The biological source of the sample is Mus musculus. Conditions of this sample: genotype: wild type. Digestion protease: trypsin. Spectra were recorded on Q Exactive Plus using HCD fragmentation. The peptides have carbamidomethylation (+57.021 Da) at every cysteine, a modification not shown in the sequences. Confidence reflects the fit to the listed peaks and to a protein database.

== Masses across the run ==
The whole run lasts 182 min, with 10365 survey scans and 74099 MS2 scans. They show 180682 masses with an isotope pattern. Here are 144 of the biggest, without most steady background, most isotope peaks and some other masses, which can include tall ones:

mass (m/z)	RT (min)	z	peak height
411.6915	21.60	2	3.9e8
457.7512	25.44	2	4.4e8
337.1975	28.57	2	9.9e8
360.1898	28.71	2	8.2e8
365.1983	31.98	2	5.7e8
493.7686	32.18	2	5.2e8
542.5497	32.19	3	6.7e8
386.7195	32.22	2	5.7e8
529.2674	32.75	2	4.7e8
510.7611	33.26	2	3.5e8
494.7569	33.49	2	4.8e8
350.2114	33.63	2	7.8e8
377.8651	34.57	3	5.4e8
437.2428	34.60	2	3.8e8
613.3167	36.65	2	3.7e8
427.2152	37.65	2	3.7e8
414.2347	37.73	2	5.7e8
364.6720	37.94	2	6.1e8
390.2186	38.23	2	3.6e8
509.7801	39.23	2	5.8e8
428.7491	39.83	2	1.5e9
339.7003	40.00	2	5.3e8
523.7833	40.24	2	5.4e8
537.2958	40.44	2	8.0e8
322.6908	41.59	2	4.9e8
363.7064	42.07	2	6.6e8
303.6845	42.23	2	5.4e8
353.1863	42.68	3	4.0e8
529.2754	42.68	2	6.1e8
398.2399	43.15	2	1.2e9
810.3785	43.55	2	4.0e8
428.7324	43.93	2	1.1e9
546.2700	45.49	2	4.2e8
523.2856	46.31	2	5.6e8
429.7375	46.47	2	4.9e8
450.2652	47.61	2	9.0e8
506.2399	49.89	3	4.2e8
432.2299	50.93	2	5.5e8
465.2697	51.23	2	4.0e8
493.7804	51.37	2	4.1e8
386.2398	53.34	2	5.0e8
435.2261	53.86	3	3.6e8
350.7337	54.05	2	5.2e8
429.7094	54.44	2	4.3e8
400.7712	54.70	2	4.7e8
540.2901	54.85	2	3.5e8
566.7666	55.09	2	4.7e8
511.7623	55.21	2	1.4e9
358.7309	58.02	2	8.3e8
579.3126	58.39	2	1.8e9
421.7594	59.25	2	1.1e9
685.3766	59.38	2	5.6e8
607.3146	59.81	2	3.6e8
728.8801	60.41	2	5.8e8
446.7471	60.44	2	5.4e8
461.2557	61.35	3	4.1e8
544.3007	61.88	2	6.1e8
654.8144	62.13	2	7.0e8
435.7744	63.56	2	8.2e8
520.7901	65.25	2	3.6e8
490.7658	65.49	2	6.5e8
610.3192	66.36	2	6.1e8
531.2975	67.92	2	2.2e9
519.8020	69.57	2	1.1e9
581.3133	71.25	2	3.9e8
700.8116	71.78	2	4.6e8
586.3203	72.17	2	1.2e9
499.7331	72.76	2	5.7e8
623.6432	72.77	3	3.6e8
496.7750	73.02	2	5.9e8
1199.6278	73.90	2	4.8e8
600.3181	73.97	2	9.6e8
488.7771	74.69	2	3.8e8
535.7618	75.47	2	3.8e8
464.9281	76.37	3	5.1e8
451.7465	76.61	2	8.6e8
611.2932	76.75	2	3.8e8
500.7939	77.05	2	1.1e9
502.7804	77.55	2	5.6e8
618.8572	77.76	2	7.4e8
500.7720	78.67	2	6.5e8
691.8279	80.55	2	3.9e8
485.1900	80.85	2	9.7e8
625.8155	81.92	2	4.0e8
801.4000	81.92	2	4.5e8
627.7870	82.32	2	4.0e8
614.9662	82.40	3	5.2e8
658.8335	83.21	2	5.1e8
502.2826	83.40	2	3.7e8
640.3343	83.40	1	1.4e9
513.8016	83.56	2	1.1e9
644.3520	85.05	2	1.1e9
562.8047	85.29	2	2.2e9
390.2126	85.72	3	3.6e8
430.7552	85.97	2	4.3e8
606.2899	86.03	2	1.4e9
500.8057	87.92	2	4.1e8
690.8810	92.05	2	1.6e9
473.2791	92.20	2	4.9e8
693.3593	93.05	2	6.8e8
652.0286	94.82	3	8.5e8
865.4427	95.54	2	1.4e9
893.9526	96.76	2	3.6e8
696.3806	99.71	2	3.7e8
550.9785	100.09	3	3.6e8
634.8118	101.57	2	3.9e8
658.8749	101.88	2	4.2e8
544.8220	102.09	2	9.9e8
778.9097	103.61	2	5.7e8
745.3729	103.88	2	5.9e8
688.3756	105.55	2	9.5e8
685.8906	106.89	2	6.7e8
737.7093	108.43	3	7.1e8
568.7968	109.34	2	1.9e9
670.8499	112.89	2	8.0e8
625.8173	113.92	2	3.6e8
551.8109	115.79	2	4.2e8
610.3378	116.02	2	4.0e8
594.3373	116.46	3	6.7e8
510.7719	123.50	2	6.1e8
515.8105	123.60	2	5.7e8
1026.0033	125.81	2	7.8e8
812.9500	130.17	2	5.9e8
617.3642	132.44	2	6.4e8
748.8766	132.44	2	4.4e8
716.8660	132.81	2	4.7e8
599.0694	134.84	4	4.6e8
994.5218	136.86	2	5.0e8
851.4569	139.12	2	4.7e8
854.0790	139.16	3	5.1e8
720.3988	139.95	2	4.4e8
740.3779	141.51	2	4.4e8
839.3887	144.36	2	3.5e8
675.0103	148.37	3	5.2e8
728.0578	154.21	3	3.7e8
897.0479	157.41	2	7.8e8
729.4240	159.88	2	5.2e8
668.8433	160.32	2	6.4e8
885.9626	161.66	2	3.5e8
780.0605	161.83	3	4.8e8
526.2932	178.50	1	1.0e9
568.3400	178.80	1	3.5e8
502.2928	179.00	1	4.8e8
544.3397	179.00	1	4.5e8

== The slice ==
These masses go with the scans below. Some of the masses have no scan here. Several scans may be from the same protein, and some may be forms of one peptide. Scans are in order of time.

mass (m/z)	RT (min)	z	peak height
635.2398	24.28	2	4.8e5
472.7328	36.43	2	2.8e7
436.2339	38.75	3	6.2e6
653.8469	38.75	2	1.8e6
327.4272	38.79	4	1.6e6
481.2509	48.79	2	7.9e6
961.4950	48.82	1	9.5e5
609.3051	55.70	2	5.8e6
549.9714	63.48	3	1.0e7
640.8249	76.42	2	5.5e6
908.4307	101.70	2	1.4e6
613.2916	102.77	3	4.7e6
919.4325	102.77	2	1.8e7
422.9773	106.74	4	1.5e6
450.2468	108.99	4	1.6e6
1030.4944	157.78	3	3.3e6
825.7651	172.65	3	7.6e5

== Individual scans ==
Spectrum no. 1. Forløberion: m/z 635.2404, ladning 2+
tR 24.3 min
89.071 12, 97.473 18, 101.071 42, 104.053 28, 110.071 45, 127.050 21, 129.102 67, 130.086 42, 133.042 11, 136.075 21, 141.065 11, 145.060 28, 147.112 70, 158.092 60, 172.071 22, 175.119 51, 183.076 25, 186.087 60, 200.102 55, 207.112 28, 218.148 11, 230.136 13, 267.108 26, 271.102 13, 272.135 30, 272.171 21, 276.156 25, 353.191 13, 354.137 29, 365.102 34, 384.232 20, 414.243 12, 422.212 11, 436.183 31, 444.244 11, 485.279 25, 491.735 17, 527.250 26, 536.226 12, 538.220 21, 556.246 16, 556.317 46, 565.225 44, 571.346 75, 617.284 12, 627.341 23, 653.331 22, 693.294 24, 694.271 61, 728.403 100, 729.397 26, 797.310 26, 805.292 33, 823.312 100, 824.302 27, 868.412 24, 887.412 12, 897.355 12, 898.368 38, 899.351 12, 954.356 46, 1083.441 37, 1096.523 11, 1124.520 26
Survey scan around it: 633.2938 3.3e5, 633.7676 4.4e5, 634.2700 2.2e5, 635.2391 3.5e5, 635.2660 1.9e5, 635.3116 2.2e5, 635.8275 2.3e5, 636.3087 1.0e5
Assignments:
147.112,y1
276.156,y2
436.183,y3
565.225,y4
694.271,y5
823.312,y6
954.356,y7
145.060,b2
129.102,y1-H2O
130.086,y1-NH3
805.292,y6-H2O
127.050,b2-H2O
104.053,imm. M
133.042,imm. C(cam)
Assignment: GSGNMEEECEK
Reliability: confident
Other contenders: n/a

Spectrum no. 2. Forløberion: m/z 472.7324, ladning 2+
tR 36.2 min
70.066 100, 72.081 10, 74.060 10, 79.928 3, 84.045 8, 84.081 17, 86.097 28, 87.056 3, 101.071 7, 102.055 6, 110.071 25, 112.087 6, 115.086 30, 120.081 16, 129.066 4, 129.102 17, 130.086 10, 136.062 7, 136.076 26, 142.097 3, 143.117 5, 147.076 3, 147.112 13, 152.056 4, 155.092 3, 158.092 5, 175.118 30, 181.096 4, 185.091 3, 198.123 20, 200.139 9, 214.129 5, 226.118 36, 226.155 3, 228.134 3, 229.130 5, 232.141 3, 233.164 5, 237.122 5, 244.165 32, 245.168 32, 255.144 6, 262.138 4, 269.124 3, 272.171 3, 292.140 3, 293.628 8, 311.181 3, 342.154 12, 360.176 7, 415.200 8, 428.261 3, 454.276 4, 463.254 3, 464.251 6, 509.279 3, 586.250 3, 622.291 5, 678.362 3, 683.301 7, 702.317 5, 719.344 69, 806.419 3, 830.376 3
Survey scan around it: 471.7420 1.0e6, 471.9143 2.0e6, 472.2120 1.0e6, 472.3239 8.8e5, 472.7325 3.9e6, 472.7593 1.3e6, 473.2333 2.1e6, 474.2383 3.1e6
Assignments:
175.118,y1
622.291,y5
719.344,y6
360.176,y6^2
226.118,b2
158.092,y1-NH3
702.317,y6-NH3
830.376,y7-NH3
415.200,y7-H2O^2
198.123,a2
269.124,int. PGN
70.066,imm. P
84.045,imm. E-H2O
87.056,imm. N
101.071,imm. Q
102.055,imm. E
112.087,imm. R-NH3
120.081,imm. F
Assignment: PQPGNFER
Reliability: unlikely
Other contenders: n/a

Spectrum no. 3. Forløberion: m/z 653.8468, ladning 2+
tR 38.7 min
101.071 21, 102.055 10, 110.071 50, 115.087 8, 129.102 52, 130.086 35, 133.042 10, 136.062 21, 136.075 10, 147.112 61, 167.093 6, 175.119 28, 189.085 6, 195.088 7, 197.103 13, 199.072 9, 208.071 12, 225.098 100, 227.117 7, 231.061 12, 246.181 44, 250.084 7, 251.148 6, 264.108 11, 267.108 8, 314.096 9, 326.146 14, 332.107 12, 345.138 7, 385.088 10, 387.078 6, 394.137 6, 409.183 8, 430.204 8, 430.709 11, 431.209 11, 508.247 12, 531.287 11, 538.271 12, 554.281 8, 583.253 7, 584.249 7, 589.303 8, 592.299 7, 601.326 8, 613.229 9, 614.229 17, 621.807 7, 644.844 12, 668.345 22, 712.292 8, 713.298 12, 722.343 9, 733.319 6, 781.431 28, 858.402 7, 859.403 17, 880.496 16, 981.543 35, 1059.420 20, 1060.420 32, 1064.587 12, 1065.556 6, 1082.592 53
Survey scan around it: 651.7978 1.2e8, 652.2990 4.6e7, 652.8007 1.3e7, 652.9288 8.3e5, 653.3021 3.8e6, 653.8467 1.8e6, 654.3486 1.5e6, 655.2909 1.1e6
Assignments:
175.119,y1
531.287,y4
668.345,y5
781.431,y6
880.496,y7
981.543,y8
1082.592,y9
225.098,b2
326.146,b3
1064.587,y9-H2O
601.326,y10-H2O^2
409.183,b4-H2O
508.247,b5-H2O
197.103,a2
644.844,prec-H2O^2
251.148,int. IH
101.071,imm. Q
110.071,imm. H
Assignment: SHTTVIHQLDR
Reliability: confident
Other contenders: n/a

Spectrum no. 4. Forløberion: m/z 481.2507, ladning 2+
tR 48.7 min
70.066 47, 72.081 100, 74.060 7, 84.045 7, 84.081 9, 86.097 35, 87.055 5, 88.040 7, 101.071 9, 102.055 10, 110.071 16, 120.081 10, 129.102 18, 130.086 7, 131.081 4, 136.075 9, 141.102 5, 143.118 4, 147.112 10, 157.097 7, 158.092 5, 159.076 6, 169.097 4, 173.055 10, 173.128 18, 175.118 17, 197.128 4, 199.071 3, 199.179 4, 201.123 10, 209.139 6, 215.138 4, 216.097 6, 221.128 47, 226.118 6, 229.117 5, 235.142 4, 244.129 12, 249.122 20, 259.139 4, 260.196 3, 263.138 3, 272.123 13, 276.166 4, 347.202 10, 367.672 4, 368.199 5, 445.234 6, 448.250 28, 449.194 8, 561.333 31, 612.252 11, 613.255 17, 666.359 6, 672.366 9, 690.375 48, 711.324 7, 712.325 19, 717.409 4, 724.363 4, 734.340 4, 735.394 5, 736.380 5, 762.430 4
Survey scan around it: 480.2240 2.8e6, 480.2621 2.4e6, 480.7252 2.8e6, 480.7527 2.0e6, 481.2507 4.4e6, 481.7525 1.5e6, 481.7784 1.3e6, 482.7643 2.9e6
Assignments:
175.118,y1
276.166,y2
347.202,y3
448.250,y4
561.333,y5
690.375,y6
173.055,b2
272.123,b3
158.092,y1-NH3
259.139,y2-NH3
672.366,y6-H2O
88.040,a1
244.129,a3
129.102,int. GV-CO
157.097,int. GV
197.128,int. LT-H2O
201.123,int. VE-CO
215.138,int. LT
229.117,int. VE
72.081,imm. V
74.060,imm. T
84.045,imm. E-H2O
86.097,imm. L/I
102.055,imm. E
Assignment: N(deam)GVELTATR
Reliability: confident
Other contenders: n/a

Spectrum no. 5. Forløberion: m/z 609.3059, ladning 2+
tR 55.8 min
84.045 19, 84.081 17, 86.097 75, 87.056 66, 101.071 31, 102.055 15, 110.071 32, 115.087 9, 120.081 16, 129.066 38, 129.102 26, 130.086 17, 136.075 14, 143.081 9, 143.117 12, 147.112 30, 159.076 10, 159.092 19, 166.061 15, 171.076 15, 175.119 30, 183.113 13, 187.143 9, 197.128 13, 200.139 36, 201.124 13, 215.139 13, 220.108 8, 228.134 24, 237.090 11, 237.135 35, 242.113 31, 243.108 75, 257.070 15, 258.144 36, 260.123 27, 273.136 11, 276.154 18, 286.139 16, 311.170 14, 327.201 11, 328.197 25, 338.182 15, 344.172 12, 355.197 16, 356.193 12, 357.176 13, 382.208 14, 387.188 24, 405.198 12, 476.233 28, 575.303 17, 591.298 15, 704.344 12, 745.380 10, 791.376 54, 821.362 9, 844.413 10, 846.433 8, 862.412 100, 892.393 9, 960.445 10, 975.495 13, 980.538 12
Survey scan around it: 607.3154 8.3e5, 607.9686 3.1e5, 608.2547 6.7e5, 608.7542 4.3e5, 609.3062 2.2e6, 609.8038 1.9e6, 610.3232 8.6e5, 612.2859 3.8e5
Assignments:
147.112,y1
276.154,y2
405.198,y3
476.233,y4
575.303,y5
704.344,y6
791.376,y7
862.412,y8
975.495,y9
129.066,b2
243.108,b3
356.193,b4
129.102,y1-H2O
130.086,y1-NH3
258.144,y2-H2O
387.188,y3-H2O
338.182,b4-H2O
101.071,a2
328.197,a4
159.076,int. AS
200.139,int. NI-CO
228.134,int. NI
84.045,imm. E-H2O
84.081,imm. K-NH3
86.097,imm. L/I
87.056,imm. N
102.055,imm. E
Assignment: GANIASEVAEEK
Reliability: confident
Other contenders: n/a

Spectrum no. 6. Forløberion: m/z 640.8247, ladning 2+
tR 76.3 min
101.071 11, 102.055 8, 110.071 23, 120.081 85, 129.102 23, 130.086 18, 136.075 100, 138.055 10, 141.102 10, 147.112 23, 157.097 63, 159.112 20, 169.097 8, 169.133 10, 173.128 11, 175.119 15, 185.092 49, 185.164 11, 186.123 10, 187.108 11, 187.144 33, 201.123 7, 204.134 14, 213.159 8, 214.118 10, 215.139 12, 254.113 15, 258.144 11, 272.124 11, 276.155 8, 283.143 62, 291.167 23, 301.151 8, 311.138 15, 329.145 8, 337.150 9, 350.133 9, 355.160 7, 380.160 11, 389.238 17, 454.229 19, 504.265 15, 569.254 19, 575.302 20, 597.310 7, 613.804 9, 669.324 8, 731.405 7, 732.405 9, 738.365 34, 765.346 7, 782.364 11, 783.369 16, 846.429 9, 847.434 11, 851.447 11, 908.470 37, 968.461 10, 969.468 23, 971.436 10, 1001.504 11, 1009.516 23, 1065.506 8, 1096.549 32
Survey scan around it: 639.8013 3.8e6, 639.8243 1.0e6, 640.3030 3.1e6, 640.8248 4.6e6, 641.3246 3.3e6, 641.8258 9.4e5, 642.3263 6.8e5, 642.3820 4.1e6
Assignments:
147.112,y1
276.155,y2
389.238,y3
504.265,y4
201.123,b2
129.102,y1-H2O
130.086,y1-NH3
258.144,y2-H2O
173.128,a2
102.055,imm. E
110.071,imm. H
Assignment: TVNLDPHDLEK
Reliability: probable
Other contenders: n/a

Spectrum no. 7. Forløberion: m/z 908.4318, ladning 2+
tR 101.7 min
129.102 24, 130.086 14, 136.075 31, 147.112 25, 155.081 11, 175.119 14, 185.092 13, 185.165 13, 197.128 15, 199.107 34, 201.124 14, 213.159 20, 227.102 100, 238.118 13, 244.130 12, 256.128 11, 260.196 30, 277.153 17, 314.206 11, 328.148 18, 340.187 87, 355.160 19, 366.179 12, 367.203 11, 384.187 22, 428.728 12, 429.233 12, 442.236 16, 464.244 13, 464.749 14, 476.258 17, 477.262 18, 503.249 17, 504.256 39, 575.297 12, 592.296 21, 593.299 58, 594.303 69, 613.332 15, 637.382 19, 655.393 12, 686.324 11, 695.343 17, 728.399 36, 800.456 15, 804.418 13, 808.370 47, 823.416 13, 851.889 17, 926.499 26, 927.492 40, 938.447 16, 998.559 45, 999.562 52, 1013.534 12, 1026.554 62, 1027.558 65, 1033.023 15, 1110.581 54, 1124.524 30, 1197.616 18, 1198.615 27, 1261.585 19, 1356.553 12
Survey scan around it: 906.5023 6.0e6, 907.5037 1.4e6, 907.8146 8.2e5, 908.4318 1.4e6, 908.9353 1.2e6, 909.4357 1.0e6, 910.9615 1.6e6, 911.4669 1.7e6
Assignments:
147.112,y1
260.196,y2
575.297,y5
823.416,y7
938.447,y8
1124.524,y9
1261.585,y10
808.370,y13^2
851.889,y14^2
201.124,b2
129.102,y1-H2O
130.086,y1-NH3
686.324,y11-H2O^2
Assignment: ISPEQHWDFTAEDLK
Reliability: confident
Other contenders: n/a

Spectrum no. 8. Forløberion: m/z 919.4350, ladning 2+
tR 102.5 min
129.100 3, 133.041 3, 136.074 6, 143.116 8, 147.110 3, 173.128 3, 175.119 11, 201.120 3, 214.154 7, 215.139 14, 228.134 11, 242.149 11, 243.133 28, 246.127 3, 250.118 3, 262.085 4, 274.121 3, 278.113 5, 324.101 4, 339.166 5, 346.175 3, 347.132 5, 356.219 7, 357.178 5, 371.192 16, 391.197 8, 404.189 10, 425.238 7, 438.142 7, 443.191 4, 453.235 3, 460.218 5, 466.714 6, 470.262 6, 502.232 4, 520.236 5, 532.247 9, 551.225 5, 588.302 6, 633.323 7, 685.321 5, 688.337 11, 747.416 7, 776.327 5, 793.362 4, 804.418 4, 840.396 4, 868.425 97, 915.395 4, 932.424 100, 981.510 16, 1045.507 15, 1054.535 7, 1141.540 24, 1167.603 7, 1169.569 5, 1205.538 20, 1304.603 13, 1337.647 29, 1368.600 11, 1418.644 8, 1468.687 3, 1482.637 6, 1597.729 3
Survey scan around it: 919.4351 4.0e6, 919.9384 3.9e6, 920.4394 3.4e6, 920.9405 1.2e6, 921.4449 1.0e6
Assignments:
175.119,y1
404.189,y4
532.247,y5
688.337,y7
932.424,y9
466.714,y9^2
1045.507,y10
1205.538,y11
1368.600,y12
1482.637,y13
243.133,b2
356.219,b3
470.262,b4
633.323,b5
868.425,y9-CH4SO
915.395,y9-NH3
981.510,y10-CH4SO
1141.540,y11-CH4SO
1304.603,y12-CH4SO
1418.644,y13-CH4SO
453.235,b4-NH3
776.327,b6-NH3
215.139,a2
228.134,int. LN
246.127,int. CI-CO
250.118,int. NY-CO
274.121,int. CI
278.113,int. NY
324.101,int. YC
339.166,int. ELN-H2O
357.178,int. ELN
391.197,int. LNY
438.142,int. NYC
520.236,int. ELNY
551.225,int. LNYC
136.074,imm. Y
Assignment: LELNYCIPM(ox)GVQGGDR
Reliability: confident
Other contenders: n/a

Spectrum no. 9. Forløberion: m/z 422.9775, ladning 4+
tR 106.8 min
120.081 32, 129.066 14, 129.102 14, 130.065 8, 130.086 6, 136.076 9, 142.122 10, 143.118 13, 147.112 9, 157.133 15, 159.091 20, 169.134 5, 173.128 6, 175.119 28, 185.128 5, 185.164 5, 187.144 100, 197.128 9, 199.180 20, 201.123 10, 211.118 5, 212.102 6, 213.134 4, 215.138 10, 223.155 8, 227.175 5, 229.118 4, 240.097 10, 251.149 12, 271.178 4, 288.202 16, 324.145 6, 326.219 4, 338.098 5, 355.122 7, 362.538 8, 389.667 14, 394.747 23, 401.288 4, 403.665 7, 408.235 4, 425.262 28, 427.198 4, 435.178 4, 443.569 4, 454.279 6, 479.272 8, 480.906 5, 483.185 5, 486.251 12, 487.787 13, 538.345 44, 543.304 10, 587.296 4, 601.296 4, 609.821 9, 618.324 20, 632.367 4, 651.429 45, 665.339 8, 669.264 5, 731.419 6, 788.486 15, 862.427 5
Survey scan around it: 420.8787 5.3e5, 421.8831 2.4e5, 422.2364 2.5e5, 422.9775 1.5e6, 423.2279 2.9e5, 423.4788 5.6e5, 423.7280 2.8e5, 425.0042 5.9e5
Assignments:
175.119,y1
288.202,y2
425.262,y3
213.134,y3^2
538.345,y4
651.429,y5
326.219,y5^2
788.486,y6
394.747,y6^2
487.787,y7^2
609.821,y9^2
215.138,b2
271.178,y2-NH3
408.235,y3-NH3
479.272,y7-NH3^2
543.304,y8-H2O^2
665.339,y10-NH3^2
197.128,b2-H2O
187.144,a2
199.180,int. LL-CO
223.155,int. HL-CO
227.175,int. LL
251.149,int. HL
324.145,int. WH
159.091,imm. W
Assignment: TIQQDEWHLLHLR
Reliability: confident
Other contenders: n/a

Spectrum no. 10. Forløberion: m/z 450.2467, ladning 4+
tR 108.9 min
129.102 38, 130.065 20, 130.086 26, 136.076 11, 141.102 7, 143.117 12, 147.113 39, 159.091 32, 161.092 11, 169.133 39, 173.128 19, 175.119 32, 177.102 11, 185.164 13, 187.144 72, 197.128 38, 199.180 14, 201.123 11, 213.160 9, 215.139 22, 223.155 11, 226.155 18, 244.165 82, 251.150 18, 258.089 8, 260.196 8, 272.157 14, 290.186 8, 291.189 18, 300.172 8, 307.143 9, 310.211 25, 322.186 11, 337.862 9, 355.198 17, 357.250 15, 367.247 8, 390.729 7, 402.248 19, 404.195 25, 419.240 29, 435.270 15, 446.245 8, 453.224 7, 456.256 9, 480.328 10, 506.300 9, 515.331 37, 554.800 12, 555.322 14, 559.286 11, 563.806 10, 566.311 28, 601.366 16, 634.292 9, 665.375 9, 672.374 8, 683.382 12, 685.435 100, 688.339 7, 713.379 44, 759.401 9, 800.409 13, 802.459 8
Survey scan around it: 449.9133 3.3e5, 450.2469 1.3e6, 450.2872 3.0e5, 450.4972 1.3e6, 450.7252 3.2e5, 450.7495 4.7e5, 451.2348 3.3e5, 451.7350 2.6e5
Assignments:
147.113,y1
244.165,y2
559.286,y4
672.374,y5
759.401,y6
688.339,y11^2
197.128,b2
310.211,b3
563.806,b10^2
713.379,b12^2
129.102,y1-H2O
130.086,y1-NH3
226.155,y2-H2O
355.198,y3-H2O
554.800,b10-H2O^2
169.133,a2
159.091,imm. W
Assignment: PVLIHLDNHSLWEPK
Reliability: confident
Other contenders: n/a

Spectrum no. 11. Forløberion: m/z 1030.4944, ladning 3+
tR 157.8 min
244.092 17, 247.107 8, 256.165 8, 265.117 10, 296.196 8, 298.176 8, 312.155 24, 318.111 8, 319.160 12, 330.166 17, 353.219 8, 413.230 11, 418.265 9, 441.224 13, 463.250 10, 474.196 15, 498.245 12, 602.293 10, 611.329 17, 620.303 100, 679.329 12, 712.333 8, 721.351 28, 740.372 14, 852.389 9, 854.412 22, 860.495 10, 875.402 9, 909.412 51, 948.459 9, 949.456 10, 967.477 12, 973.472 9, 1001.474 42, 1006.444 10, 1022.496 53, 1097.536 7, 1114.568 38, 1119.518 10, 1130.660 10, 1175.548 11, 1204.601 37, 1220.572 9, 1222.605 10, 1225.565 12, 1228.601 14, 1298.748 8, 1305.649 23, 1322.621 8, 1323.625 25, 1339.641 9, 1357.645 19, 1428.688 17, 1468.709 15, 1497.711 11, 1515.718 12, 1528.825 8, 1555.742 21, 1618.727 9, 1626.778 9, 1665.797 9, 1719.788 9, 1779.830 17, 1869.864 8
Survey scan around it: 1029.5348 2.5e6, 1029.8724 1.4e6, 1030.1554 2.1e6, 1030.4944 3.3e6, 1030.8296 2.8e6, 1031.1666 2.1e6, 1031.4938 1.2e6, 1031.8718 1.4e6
Assignments:
712.333,y5
875.402,y6
1006.444,y7
1119.518,y8
1220.572,y9
1357.645,y10
679.329,y10^2
1618.727,y13
1719.788,y14
1225.565,y20^2
1323.625,y22^2
330.166,b3
1339.641,y10-H2O
312.155,b3-H2O
1626.778,b15-H2O
Assignment: ESLLPVTLQCN(deam)LTSSSHTLMYSYWTR as its M+1 isotope
Reliability: likely
Other contenders: ESLLPVTLQ(deam)CNLTSSSHTLMYSYWTR as its M+1 isotope, unlikely

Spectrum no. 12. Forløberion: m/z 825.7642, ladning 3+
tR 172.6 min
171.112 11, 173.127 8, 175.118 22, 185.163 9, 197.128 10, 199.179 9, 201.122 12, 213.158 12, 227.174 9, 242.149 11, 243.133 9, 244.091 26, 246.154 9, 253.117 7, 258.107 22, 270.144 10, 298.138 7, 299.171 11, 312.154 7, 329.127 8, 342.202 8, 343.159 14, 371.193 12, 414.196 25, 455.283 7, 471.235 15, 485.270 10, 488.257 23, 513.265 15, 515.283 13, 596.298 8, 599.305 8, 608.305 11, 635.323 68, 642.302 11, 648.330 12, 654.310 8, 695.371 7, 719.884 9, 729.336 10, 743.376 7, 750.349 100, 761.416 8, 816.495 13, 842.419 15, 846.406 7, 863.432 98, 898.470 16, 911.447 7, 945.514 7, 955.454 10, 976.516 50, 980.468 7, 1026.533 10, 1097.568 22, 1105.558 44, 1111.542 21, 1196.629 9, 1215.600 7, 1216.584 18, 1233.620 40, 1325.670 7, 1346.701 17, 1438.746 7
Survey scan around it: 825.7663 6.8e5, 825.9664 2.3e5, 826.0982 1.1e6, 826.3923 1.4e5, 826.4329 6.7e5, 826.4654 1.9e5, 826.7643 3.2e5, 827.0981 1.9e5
Assignments:
175.118,y1
246.154,y2
488.257,y4
635.323,y5
750.349,y6
863.432,y7
976.516,y8
1105.558,y9
1233.620,y10
1346.701,y11
171.112,b2
299.171,b3
414.196,b4
513.265,b5
642.302,b6
729.336,b7
842.419,b8
846.406,y7-NH3
1215.600,y10-H2O
1216.584,y10-NH3
608.305,y10-H2O^2
911.447,b9-H2O
485.270,a5
173.127,int. SL-CO
199.179,int. LI-CO
201.122,int. SL
227.174,int. LI
242.149,int. IQ
243.133,int. EI
244.091,int. QD
258.107,int. QE
342.202,int. ILD
343.159,int. VQD
371.193,int. IQE
Assignment: AVQDVESLSSLIQEILDFNQAR
Reliability: confident
Other contenders: n/a

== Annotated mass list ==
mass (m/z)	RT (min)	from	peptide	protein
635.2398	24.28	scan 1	GSGNMEEECEK	Gfra2
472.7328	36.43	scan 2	PQPGNFER (only a guess)	Samm50, if the peptide is right
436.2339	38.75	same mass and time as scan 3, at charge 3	SHTTVIHQLDR	Letmd1
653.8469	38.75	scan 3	SHTTVIHQLDR	Letmd1
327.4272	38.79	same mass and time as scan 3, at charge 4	SHTTVIHQLDR	Letmd1
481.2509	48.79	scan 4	N(deam)GVELTATR	Nptn
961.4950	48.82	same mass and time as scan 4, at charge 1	N(deam)GVELTATR	Nptn
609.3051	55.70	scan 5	GANIASEVAEEK	Gpd1
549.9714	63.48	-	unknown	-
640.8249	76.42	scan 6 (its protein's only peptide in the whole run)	TVNLDPHDLEK	Armcx4 (rests on one peptide)
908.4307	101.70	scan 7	ISPEQHWDFTAEDLK	Map2k4
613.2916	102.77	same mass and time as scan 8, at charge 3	LELNYCIPM(ox)GVQGGDR	Samm50
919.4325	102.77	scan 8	LELNYCIPM(ox)GVQGGDR	Samm50
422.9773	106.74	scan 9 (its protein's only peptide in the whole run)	TIQQDEWHLLHLR	Tmem178a (rests on one peptide)
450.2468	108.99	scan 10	PVLIHLDNHSLWEPK	Efr3b
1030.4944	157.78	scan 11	ESLLPVTLQCN(deam)LTSSSHTLMYSYWTR as its M+1 isotope (uncertain)	Nptn
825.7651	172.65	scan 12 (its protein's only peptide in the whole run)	AVQDVESLSSLIQEILDFNQAR	Rnf14 (rests on one peptide)

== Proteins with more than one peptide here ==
- Scans 4 and 11: 2 peptides of Neuroplastin (Nptn, P97300). These scans cover residues 160-194 of its 397 residues.